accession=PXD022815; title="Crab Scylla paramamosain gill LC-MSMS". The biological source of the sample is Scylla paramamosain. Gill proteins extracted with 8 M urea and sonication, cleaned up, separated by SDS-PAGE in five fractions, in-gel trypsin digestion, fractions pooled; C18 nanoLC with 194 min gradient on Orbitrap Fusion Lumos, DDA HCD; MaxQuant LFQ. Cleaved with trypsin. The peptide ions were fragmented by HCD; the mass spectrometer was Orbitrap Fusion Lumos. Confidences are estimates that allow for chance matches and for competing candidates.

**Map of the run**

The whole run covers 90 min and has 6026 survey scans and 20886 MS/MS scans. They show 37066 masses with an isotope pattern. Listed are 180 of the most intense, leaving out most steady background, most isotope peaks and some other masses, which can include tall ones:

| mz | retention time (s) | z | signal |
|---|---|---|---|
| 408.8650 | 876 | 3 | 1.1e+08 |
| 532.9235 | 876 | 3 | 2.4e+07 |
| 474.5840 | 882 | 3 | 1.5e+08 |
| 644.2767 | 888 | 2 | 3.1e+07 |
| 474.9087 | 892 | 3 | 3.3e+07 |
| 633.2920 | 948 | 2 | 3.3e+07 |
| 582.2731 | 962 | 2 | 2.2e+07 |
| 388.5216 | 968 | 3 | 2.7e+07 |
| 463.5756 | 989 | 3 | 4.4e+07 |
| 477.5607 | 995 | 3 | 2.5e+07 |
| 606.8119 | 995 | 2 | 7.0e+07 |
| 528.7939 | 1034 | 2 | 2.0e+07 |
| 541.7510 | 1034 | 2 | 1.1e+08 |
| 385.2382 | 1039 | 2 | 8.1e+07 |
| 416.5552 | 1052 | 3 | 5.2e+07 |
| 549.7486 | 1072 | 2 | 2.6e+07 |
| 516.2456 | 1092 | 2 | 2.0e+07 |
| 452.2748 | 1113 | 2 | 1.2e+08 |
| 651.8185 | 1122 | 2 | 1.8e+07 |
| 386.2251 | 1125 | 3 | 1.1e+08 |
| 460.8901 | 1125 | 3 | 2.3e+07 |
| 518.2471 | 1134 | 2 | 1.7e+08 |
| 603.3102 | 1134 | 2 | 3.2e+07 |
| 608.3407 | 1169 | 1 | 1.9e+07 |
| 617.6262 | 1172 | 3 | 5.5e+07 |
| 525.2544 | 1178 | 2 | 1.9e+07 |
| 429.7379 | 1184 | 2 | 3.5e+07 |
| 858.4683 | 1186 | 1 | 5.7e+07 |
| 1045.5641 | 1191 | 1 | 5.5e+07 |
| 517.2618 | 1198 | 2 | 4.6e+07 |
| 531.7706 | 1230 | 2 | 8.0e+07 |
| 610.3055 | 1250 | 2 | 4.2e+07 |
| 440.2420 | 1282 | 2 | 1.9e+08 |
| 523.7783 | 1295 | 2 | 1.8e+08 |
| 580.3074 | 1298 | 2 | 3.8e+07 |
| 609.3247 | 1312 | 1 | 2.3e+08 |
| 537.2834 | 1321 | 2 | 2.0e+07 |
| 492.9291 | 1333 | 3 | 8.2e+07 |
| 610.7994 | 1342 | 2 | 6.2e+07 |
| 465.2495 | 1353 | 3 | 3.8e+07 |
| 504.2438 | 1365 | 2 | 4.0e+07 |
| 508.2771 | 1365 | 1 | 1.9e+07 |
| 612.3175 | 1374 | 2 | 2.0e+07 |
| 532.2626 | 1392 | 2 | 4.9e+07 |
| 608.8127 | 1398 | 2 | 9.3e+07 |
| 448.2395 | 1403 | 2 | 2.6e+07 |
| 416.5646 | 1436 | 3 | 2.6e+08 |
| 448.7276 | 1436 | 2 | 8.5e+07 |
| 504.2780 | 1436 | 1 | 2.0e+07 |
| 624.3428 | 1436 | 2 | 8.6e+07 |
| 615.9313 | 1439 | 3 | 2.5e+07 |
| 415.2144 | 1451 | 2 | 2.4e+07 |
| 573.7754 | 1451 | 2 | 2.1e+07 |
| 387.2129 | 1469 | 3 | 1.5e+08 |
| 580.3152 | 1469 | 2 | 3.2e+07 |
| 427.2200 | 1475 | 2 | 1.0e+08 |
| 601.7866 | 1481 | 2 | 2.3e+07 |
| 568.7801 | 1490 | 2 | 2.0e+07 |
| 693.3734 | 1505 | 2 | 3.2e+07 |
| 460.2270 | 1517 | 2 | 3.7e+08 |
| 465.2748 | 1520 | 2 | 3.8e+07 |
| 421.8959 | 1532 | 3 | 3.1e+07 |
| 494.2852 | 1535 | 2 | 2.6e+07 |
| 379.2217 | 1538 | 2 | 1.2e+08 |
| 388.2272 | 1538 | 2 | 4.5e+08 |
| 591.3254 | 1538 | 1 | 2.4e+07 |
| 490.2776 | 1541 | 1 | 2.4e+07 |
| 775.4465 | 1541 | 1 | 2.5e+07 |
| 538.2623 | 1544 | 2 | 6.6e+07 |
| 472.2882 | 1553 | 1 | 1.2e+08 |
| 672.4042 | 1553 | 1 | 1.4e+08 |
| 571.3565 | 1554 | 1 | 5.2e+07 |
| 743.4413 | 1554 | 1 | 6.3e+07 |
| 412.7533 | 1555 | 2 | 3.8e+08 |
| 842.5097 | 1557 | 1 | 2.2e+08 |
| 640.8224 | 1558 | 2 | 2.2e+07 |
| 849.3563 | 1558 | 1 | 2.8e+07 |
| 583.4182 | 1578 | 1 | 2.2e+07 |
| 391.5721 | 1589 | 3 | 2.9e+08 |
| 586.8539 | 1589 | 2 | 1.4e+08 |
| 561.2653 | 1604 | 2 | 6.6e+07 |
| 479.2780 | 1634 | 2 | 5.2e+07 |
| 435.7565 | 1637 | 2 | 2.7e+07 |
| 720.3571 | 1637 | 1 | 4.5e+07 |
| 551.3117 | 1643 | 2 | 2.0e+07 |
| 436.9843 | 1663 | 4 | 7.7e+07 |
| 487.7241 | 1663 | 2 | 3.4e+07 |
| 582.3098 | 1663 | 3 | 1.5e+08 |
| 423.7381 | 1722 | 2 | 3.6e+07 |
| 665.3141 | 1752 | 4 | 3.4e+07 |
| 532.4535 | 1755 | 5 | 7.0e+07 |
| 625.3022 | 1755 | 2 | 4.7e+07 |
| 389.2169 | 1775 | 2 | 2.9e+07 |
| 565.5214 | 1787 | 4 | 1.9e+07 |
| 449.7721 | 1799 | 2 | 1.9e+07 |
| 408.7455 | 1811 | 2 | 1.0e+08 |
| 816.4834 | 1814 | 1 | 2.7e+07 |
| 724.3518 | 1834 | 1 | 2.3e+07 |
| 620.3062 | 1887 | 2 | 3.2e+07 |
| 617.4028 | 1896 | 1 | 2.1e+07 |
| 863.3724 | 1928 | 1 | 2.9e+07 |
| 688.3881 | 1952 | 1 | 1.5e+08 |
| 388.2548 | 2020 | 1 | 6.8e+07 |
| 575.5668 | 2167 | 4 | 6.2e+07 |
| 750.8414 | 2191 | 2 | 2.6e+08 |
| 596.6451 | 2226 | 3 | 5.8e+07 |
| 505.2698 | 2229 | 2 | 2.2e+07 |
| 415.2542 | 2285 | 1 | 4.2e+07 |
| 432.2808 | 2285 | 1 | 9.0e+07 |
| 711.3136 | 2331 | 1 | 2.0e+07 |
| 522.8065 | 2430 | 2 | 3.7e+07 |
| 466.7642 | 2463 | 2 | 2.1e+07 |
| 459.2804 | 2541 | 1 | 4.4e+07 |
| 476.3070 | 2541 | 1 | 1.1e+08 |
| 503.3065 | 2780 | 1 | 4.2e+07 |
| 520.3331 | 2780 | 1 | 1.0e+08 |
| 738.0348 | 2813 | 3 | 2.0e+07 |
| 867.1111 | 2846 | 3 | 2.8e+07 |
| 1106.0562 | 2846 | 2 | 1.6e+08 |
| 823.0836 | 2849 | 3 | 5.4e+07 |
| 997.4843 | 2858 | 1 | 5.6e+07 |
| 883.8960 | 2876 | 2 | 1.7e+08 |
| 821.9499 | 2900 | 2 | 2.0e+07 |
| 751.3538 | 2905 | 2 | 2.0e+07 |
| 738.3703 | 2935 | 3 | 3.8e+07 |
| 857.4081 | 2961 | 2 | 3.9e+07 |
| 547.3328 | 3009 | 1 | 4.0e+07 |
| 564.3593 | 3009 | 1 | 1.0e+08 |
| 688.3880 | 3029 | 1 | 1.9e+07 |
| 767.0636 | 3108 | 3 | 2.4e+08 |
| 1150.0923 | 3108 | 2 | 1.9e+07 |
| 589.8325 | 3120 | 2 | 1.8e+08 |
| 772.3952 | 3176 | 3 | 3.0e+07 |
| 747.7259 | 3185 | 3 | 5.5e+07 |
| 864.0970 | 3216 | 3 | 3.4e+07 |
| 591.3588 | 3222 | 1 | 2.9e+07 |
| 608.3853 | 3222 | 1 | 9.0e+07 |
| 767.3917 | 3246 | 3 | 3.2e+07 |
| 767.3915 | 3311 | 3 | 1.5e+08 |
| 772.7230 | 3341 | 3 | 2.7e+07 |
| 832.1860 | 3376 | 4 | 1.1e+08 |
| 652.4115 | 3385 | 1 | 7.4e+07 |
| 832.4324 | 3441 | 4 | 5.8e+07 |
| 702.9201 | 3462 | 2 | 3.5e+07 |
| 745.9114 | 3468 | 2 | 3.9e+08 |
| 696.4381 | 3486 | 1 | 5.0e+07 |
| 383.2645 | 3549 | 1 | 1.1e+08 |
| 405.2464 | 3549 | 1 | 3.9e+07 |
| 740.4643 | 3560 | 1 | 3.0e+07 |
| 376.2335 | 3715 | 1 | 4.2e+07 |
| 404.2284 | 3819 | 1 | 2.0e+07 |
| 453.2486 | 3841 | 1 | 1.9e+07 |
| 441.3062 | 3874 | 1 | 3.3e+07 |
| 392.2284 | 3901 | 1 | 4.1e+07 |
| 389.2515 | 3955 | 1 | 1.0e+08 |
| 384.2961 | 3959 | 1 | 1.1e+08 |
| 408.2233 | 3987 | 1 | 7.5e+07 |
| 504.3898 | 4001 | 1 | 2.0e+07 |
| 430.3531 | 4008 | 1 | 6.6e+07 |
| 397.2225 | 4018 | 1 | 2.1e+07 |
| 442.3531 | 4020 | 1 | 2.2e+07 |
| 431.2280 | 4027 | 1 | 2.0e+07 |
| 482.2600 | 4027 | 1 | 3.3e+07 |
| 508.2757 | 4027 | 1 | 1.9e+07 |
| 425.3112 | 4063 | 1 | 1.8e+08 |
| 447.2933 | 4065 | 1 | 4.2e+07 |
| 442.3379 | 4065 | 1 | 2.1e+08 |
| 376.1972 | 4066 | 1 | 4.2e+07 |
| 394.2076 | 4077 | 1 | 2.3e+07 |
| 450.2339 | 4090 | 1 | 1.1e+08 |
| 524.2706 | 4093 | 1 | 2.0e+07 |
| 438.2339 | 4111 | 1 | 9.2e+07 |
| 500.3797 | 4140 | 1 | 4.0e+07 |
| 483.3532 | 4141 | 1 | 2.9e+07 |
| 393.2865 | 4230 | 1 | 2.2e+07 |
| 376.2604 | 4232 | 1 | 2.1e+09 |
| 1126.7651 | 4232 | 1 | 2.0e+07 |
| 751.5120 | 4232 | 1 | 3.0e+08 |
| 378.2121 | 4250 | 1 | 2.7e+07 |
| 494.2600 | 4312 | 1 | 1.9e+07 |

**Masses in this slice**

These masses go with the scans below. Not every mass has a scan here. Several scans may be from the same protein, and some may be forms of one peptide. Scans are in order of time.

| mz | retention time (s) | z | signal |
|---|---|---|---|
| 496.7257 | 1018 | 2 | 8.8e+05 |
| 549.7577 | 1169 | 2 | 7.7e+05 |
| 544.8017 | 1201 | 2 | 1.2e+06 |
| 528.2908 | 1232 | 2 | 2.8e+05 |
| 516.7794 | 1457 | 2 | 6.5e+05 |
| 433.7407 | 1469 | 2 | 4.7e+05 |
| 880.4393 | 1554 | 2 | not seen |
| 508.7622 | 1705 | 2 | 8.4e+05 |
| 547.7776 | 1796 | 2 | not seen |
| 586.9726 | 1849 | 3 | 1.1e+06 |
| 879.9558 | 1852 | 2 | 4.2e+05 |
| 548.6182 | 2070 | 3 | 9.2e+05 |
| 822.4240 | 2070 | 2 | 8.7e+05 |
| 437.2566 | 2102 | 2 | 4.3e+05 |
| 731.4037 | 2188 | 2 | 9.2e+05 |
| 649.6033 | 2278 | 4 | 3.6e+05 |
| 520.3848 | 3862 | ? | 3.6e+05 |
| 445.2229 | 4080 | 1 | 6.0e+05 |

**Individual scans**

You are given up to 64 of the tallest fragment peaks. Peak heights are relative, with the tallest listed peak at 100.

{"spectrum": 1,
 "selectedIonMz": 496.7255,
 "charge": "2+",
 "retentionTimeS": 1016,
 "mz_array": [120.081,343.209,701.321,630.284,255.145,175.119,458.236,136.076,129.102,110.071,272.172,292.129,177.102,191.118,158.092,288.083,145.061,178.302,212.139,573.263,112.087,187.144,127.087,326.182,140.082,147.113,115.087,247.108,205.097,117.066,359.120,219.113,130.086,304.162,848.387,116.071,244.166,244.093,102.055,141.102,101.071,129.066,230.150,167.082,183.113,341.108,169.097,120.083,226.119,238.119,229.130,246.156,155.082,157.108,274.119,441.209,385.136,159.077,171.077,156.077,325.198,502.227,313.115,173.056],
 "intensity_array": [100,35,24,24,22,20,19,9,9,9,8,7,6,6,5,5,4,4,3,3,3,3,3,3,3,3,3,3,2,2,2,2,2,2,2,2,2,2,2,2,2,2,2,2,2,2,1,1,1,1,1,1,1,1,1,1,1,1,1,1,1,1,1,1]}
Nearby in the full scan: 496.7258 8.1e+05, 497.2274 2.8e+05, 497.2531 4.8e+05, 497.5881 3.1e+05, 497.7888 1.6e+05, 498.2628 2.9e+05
Match: SGFAGDDAPR [very strong]
Protein: a variant or close relative of Actin (O3P69_001033, A0AAW0UNA2)
Peak labels:
int AG-CO	101.071
imm(R-NH3)	112.087
a2	117.066
imm(F)	120.081
int AG	129.066
int AP-CO	141.102
b2	145.061
y1-H2O	157.108
y1-NH3	158.092
int AP	169.097
int GD	173.056
y1	175.119
int GF-CO	177.102
int FA-CO	191.118
int GF	205.097
int FA	219.113
int AGD	244.093
y2-NH3	255.145
y2	272.172
b3-H2O	274.119
int GDD	288.083
b3	292.129
y3-H2O	325.198
y3-NH3	326.182
y3	343.209
int AGDD	359.120
y4-NH3	441.209
y4	458.236
y5	573.263
y6	630.284
y7	701.321
y8	848.387

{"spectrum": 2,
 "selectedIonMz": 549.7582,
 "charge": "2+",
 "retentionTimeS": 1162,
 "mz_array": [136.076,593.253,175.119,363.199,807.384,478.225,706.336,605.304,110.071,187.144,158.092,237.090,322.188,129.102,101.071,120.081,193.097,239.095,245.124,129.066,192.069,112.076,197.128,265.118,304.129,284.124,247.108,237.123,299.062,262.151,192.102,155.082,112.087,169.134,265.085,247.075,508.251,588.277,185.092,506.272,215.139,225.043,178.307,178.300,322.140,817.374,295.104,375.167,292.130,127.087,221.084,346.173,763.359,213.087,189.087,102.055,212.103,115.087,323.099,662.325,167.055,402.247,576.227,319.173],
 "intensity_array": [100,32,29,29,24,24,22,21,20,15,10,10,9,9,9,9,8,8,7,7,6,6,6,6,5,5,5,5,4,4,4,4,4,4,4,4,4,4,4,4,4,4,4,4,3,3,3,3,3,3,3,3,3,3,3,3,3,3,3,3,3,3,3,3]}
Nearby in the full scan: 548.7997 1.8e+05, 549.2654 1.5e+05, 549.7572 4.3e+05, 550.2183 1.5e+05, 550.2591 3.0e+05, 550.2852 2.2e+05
Match: AGYTIDDTSR [very strong]
Protein: Transferrin-like domain-containing protein (O3P69_000894, A0AAW0UVA1)
Peak labels:
a2	101.071
imm(R-NH3)	112.087
b2	129.066
imm(Y)	136.076
y1-NH3	158.092
y1	175.119
int TI-CO	187.144
int TS	189.087
int TI-H2O	197.128
int TI	215.139
int YT-CO	237.123
y2-NH3	245.124
int YT-H2O	247.108
y2	262.151
int YT	265.118
b3	292.130
int GYT-H2O	304.129
int GYT	322.140
y3-NH3	346.173
y3	363.199
b4-H2O	375.167
y4	478.225
y5-NH3	576.227
y5	593.253
y6	706.336
y7	807.384

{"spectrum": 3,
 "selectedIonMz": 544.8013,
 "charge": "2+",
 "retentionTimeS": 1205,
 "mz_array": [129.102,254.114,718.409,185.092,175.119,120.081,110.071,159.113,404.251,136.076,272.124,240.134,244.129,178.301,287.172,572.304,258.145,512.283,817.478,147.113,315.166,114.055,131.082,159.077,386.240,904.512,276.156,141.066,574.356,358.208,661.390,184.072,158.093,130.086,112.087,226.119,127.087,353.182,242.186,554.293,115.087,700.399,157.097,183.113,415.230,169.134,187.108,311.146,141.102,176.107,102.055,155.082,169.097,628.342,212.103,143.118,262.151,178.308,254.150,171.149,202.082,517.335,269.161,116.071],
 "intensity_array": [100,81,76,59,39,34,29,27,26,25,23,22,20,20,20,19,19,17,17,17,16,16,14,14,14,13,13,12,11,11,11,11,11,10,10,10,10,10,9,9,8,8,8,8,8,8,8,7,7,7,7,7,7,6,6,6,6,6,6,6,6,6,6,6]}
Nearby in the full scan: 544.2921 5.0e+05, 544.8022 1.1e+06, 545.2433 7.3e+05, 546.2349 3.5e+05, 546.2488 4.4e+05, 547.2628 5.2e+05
Match: [Acetyl]-AASVGSGLKEK [very strong]
Protein: Ketoreductase domain-containing protein (O3P69_001147, A0AAW0UNY0)
Peak labels:
imm(E)	102.055
b1	114.055
y1-H2O	129.102
y1-NH3	130.086
int AS-CO	131.082
int AS-H2O	141.066
y1	147.113
a2	157.097
int AS	159.077
int SV-CO	159.113
int SV-H2O	169.097
int GSG-H2O	184.072
b2	185.092
int SV	187.108
int GSG	202.082
int LK	242.186
a3	244.129
b3-H2O	254.114
y2-H2O	258.145
b3	272.124
y2	276.156
int ASVG	315.166
b4-H2O	353.182
y3-H2O	386.240
y3	404.251
y4	517.335
y5	574.356
y6	661.390
y7-H2O	700.399
y7	718.409
y8	817.478
y9	904.512

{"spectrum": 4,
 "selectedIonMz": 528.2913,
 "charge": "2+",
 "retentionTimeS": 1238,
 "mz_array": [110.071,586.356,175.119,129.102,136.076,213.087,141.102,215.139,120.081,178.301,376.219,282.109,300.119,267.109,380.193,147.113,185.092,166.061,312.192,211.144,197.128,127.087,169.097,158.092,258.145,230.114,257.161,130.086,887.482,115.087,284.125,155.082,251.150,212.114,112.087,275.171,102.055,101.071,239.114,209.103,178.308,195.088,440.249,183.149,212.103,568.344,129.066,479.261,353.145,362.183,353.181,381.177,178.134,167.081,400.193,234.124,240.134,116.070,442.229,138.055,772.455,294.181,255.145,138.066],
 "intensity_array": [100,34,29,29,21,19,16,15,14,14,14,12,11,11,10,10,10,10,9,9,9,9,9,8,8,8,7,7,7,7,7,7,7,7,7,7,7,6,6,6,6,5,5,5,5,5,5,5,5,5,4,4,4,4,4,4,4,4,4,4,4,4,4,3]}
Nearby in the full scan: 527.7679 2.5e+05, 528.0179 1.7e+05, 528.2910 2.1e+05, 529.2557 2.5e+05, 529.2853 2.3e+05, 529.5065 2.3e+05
Match: not identified

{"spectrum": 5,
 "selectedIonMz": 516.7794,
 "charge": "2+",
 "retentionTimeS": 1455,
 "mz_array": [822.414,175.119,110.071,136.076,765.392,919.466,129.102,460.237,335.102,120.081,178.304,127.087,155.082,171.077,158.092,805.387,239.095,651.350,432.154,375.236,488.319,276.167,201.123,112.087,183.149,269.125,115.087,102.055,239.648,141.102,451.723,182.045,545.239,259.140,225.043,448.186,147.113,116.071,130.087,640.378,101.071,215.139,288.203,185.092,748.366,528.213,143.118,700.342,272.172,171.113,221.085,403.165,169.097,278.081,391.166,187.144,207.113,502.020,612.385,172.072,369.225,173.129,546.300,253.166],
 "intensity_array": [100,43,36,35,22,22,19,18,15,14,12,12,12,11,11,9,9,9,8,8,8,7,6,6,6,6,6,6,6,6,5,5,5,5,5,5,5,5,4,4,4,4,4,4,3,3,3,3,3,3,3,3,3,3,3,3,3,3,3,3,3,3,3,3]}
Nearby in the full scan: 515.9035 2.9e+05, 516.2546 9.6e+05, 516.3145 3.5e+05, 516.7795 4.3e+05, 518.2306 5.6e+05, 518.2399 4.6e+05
Match: IPGNM[Dioxidation]LVTR [strong]
Protein: Transferrin-like domain-containing protein (O3P69_000894, A0AAW0UVA1)
Peak labels:
imm(R-NH3)	112.087
int PG-CO	127.087
int PG	155.082
y1-NH3	158.092
int GN	172.072
int VT-CO	173.129
y1	175.119
a2	183.149
int VT	201.123
y2-NH3	259.140
int PGN	269.125
y2	276.167
int NM[Dioxidation]	278.081
int GNM[Dioxidation]	335.102
y3	375.236
int NM[Dioxidation]L	391.166
int PGNM[Dioxidation]	432.154
int GNM[Dioxidation]L	448.186
y8-NH3++	451.723
y8++	460.237
y4	488.319
b5-NH3	528.213
b5	545.239
y5	651.350
y6-NH3	748.366
y6	765.392
y7-NH3	805.387
y7	822.414
y8	919.466

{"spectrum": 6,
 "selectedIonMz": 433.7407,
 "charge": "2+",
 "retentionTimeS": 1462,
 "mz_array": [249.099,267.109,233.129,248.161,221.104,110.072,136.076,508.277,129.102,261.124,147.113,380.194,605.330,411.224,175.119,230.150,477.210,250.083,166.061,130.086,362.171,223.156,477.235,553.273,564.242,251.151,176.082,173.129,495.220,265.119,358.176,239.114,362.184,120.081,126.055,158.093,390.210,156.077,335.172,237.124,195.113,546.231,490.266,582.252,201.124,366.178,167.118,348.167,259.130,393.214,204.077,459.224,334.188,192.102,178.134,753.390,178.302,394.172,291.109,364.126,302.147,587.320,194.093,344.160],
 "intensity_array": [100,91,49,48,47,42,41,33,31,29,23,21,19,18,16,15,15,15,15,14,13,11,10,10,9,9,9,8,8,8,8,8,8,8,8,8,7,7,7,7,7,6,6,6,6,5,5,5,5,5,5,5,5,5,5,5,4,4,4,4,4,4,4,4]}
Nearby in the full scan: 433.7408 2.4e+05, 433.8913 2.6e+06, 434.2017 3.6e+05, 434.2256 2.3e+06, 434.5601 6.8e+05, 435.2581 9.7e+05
Match: LSLYASGR [strong]
Protein: Actin (O3P69_001033, A0AAW0UNA2)
Peak labels:
imm(Y)	136.076
y1-NH3	158.093
a2	173.129
y1	175.119
b2	201.124
y3-NH3	302.147
y4	390.210
y5	553.273
y7	753.390
Another precursor seems to contribute: EHIDSLPPYTK, charge 3, m/z 433.89; its peaks: y1 147.113, y2 248.161, b2 267.109, b3 380.194, y3 411.224, b4 495.220, y4 508.277, b5 582.252, y5 605.330

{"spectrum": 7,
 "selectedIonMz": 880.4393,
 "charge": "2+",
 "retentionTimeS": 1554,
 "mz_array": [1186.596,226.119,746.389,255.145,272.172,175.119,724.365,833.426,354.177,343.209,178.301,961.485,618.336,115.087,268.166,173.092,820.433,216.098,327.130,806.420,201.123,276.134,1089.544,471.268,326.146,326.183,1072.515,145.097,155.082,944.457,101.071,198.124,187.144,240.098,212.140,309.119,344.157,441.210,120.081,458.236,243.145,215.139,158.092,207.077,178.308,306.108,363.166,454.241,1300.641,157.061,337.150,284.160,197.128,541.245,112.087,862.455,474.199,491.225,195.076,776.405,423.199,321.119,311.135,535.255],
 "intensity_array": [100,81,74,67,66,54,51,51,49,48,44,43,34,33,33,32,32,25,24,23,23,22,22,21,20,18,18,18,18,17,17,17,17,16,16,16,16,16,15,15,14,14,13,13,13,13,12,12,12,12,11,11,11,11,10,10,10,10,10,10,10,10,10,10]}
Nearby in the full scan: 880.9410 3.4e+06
Match: ATISSNPQQSQFQAPR [very strong]
Protein: Uncharacterized protein (O3P69_016774, A0AAW0SZG3)
Peak labels:
imm(Q)	101.071
imm(R-NH3)	112.087
imm(F)	120.081
a2	145.097
b2-H2O	155.082
y1-NH3	158.092
b2	173.092
y1	175.119
int TI-CO	187.144
int TI-H2O	197.128
int PQ-CO	198.124
int IS	201.123
int TI	215.139
int QS	216.098
int PQ	226.119
y2-NH3	255.145
b3-H2O	268.166
y2	272.172
int QF	276.134
int QQS-H2O	326.146
y3-NH3	326.183
y3	343.209
int QQS	344.157
int PQQ	354.177
int SQF	363.166
int PQQS	441.210
y4-NH3	454.241
y4	471.268
int QSQF	491.225
y5	618.336
y6	746.389
y7	833.426
y8-NH3	944.457
y8	961.485
y9-NH3	1072.515
y9	1089.544
y10	1186.596
y11	1300.641

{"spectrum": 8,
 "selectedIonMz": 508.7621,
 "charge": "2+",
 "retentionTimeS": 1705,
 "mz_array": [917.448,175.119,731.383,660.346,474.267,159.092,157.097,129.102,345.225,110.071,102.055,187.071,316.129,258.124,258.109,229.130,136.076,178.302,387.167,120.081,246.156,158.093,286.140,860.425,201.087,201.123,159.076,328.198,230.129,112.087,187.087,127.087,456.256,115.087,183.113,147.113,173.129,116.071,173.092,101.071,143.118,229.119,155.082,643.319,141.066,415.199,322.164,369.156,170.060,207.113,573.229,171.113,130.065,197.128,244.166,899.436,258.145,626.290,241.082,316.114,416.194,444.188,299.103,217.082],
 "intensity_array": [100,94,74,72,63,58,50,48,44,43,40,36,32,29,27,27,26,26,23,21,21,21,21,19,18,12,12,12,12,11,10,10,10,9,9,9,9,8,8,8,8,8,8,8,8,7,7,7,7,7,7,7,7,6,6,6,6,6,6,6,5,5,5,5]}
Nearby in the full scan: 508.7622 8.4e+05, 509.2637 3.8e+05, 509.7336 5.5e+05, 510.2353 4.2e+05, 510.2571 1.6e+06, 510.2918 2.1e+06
Match: VGEAWEVAR [very strong]
Protein: Ketoreductase domain-containing protein (O3P69_001147, A0AAW0UNY0)
Peak labels:
imm(E)	102.055
imm(R-NH3)	112.087
a2	129.102
int VA-CO	143.118
b2	157.097
y1-NH3	158.093
int GE-CO	159.076
imm(W)	159.092
int VA	171.113
int EA-CO	173.092
y1	175.119
int GE	187.071
int EA	201.087
int EV-CO	201.123
int EV	229.119
y2-NH3	229.130
int AW-CO	230.129
y2	246.156
int GEA	258.109
int AW	258.124
a3	258.145
b3	286.140
int WE	316.129
y5-NH3++	322.164
y3-NH3	328.198
y3	345.225
int EAW-H2O	369.156
int EAW	387.167
int WEV	415.199
int GEAW	444.188
y4-H2O	456.256
y4	474.267
y5-NH3	643.319
y5	660.346
y6	731.383
y7	860.425
y8-H2O	899.436
y8	917.448

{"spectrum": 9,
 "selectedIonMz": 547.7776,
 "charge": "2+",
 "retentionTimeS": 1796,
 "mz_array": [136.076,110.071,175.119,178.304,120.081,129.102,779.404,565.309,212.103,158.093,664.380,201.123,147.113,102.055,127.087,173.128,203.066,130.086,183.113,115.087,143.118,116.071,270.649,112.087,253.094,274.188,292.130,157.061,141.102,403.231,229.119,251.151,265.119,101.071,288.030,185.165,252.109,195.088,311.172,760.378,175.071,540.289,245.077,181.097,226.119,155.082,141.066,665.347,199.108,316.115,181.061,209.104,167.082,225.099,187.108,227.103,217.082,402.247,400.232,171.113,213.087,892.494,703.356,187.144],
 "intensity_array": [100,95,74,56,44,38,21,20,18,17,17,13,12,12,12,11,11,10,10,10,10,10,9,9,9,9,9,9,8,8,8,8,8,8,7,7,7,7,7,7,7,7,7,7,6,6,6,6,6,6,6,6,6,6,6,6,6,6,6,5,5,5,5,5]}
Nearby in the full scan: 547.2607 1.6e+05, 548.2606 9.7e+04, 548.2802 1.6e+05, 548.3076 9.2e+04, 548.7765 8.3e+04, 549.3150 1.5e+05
Match: SDIDVYQVR [very strong]
Protein: 26S proteasome non-ATPase regulatory subunit 9 (O3P69_020018, A0AAW0TKN7)
Peak labels:
imm(Q)	101.071
imm(R-NH3)	112.087
imm(Y)	136.076
y1-NH3	158.093
a2	175.071
y1	175.119
b2	203.066
y2	274.188
y3	402.247
y4	565.309
y5	664.380
y6	779.404
y7	892.494

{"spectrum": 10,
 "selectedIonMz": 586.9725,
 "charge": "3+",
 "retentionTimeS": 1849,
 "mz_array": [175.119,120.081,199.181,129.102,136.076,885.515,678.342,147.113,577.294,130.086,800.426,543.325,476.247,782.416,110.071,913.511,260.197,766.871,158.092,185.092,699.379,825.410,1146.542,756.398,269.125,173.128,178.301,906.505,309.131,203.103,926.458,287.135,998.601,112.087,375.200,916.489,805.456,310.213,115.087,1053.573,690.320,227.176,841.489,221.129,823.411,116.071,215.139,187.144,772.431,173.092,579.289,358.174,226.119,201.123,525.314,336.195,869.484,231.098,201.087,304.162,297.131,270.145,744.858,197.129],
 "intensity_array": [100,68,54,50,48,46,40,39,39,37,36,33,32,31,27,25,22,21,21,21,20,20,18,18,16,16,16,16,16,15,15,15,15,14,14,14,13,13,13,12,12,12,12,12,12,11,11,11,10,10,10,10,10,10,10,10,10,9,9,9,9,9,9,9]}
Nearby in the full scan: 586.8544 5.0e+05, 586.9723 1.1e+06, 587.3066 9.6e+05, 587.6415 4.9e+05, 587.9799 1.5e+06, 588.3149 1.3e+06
Match: ILTERGYTFTTTAER [very strong]
Protein: Actin (O3P69_001033, A0AAW0UNA2)
Peak labels:
imm(R-NH3)	112.087
imm(F)	120.081
imm(Y)	136.076
y1-NH3	158.092
int TA	173.092
y1	175.119
int TT-H2O	185.092
int LT-CO	187.144
int LT-H2O	197.129
a2	199.181
int AE	201.087
int TT	203.103
int LT	215.139
b2	227.176
int TE	231.098
y2-NH3	287.135
y2	304.162
b3-H2O	310.213
y3-NH3	358.174
y3	375.200
y4	476.247
y5	577.294
y6	678.342
y13++	766.871
y14++	823.411
y7	825.410
b8-H2O	916.489
y8	926.458
y10	1146.542

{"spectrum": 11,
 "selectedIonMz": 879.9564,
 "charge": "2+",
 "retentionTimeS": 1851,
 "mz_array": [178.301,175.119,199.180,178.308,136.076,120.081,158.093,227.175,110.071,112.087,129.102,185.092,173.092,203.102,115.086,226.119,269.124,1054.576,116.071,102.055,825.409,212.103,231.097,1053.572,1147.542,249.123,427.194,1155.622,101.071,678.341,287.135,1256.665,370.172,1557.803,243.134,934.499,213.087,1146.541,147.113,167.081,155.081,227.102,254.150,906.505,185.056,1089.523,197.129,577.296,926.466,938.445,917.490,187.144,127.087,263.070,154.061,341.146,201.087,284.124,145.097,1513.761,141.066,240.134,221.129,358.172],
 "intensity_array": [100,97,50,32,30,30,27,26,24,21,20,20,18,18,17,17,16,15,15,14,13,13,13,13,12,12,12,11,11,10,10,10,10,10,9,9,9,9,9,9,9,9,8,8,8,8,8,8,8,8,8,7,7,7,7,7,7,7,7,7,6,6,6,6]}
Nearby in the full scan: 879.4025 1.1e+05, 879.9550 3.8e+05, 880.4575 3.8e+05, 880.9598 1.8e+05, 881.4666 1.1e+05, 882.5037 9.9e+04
The same neutral mass as scan 10, in a different charge state and at about the same time. Recurring here: scan 10's b2, y1, y5, y6, y7, y8 and y10.
Match: ILTERGYTFTTTAER [very strong]
Protein: Actin (O3P69_001033, A0AAW0UNA2)
Peak labels:
imm(E)	102.055
imm(R-NH3)	112.087
imm(F)	120.081
imm(Y)	136.076
y1-NH3	158.093
y1	175.119
a2	199.180
b2	227.175
y2-NH3	287.135
y3-NH3	358.172
y5	577.296
y6	678.341
y7	825.409
a8	906.505
y8	926.466
b8	934.499
y9	1089.523
y10	1146.541
y10 isotope	1147.542

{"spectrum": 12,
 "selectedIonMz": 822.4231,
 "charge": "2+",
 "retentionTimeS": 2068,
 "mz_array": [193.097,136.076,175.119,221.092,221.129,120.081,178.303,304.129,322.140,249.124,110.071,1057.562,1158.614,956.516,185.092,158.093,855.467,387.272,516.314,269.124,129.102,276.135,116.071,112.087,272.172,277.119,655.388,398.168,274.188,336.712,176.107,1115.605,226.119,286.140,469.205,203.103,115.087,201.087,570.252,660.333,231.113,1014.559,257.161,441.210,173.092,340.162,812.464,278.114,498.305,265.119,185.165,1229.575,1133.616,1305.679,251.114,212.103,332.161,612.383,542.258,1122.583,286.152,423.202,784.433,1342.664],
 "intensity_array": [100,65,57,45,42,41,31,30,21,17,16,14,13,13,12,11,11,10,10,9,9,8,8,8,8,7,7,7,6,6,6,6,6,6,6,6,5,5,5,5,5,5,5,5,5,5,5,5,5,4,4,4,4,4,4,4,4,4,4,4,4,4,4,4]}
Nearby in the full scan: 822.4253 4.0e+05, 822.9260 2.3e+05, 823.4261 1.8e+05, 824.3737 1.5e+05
Match: GYTFTTTAEREIVR [very strong]
Protein: Actin (O3P69_001033, A0AAW0UNA2)
Peak labels:
imm(R-NH3)	112.087
imm(F)	120.081
imm(Y)	136.076
y1-NH3	158.093
int TA	173.092
y1	175.119
int TT-H2O	185.092
a2	193.097
int AE	201.087
int TT	203.103
b2	221.092
int TF-CO	221.129
int TF-H2O	231.113
int TF	249.124
y2-NH3	257.161
int YT	265.119
y2	274.188
int ER	286.152
b3-H2O	304.129
b3	322.140
y3	387.272
a4	441.210
b4	469.205
y4-H2O	498.305
y4	516.314
a5	542.258
b5	570.252
y5-NH3	655.388
y6-NH3	784.433
y7-NH3	855.467
y8-NH3	956.516
y9-NH3	1057.562
y10-NH3	1158.614
y11-NH3	1305.679

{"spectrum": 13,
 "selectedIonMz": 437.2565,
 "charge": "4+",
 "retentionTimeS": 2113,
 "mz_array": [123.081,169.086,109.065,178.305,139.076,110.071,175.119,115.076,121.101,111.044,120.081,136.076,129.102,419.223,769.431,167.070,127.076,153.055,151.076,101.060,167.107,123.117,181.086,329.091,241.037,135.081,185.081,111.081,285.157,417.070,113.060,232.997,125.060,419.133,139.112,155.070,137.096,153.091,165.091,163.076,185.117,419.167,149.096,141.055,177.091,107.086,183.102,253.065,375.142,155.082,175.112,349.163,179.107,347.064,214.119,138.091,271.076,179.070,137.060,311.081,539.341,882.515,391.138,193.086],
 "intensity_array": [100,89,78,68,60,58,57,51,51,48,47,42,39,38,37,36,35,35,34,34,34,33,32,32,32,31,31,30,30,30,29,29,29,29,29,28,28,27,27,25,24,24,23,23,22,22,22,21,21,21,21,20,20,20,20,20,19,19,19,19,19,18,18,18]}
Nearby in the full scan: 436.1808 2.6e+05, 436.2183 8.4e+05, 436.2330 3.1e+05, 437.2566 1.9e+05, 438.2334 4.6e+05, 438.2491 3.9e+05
Match: VNAVNPGVIITEVHKR [strong]
Protein: Ketoreductase domain-containing protein (O3P69_001147, A0AAW0UNY0)
Peak labels:
imm(H)	110.071
y1	175.119
b2	214.119
b3	285.157
y4	539.341
y6	769.431
y7	882.515

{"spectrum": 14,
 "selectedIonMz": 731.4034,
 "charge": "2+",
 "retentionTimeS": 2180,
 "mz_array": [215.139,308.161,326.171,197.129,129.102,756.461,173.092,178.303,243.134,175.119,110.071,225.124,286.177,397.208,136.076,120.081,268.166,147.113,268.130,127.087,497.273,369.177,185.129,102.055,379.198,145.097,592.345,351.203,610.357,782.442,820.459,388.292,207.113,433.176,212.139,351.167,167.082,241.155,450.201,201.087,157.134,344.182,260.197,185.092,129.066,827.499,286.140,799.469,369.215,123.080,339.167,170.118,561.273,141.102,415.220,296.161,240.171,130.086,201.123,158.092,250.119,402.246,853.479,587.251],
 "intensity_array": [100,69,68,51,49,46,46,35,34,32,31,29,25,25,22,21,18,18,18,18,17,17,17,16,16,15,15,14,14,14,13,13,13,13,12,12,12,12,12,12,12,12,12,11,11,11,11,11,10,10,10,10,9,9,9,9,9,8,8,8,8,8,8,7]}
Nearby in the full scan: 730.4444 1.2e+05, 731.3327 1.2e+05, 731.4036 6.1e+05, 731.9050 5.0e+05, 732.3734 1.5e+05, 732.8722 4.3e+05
Match: unassigned

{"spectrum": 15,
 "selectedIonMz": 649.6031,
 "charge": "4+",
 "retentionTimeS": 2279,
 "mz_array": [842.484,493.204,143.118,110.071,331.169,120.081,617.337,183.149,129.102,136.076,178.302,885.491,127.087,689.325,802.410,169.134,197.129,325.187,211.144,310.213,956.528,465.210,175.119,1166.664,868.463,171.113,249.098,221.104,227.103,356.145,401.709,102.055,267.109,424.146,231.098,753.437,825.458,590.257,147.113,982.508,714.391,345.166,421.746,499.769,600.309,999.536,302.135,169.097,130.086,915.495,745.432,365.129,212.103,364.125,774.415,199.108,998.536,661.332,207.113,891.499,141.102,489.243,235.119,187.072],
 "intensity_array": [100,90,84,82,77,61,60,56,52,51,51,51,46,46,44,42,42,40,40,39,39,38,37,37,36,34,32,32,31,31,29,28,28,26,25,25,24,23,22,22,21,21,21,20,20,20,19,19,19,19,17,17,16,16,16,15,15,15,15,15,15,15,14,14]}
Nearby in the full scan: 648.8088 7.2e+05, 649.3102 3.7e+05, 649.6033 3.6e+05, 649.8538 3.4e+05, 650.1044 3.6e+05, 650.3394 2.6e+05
Match: not identified

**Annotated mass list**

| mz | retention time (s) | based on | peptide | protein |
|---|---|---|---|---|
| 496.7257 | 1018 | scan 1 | SGFAGDDAPR | a variant or close relative of Actin (A0AAW0UNA2) |
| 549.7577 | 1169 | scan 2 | AGYTIDDTSR | Transferrin-like domain-containing protein (A0AAW0UVA1) |
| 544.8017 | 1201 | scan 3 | [Acetyl]-AASVGSGLKEK | Ketoreductase domain-containing protein (A0AAW0UNY0) |
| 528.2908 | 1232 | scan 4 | unknown | - |
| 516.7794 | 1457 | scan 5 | IPGNM[Dioxidation]LVTR | Transferrin-like domain-containing protein (A0AAW0UVA1) |
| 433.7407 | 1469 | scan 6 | LSLYASGR | Actin (A0AAW0UNA2) |
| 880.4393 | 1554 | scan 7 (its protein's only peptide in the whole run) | ATISSNPQQSQFQAPR | Uncharacterized protein (A0AAW0SZG3) (rests on one peptide) |
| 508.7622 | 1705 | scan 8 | VGEAWEVAR | Ketoreductase domain-containing protein (A0AAW0UNY0) |
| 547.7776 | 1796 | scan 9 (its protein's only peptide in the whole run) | SDIDVYQVR | 26S proteasome non-ATPase regulatory subunit 9 (A0AAW0TKN7) (rests on one peptide) |
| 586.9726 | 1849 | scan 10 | ILTERGYTFTTTAER | Actin (A0AAW0UNA2) |
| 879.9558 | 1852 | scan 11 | ILTERGYTFTTTAER | Actin (A0AAW0UNA2) |
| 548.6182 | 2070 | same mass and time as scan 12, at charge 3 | GYTFTTTAEREIVR | Actin (A0AAW0UNA2) |
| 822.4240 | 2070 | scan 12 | GYTFTTTAEREIVR | Actin (A0AAW0UNA2) |
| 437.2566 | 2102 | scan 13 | VNAVNPGVIITEVHKR | Ketoreductase domain-containing protein (A0AAW0UNY0) |
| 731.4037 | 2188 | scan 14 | unknown | - |
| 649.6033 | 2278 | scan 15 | unknown | - |
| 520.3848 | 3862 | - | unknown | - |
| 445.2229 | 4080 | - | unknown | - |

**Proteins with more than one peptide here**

- Scans 1, 6, 10, 11 and 12: 4 peptides of Actin (O3P69_001033, A0AAW0UNA2) or of its close relatives.
- Scans 2 and 5: 2 peptides of Transferrin-like domain-containing protein (O3P69_000894, A0AAW0UVA1). These scans cover residues 378-387 and 1285-1293 of its 1377 residues.
- Scans 3, 8 and 13: 3 peptides of Ketoreductase domain-containing protein (O3P69_001147, A0AAW0UNY0). These scans cover residues 2-12, 187-202 and 226-234 of its 264 residues.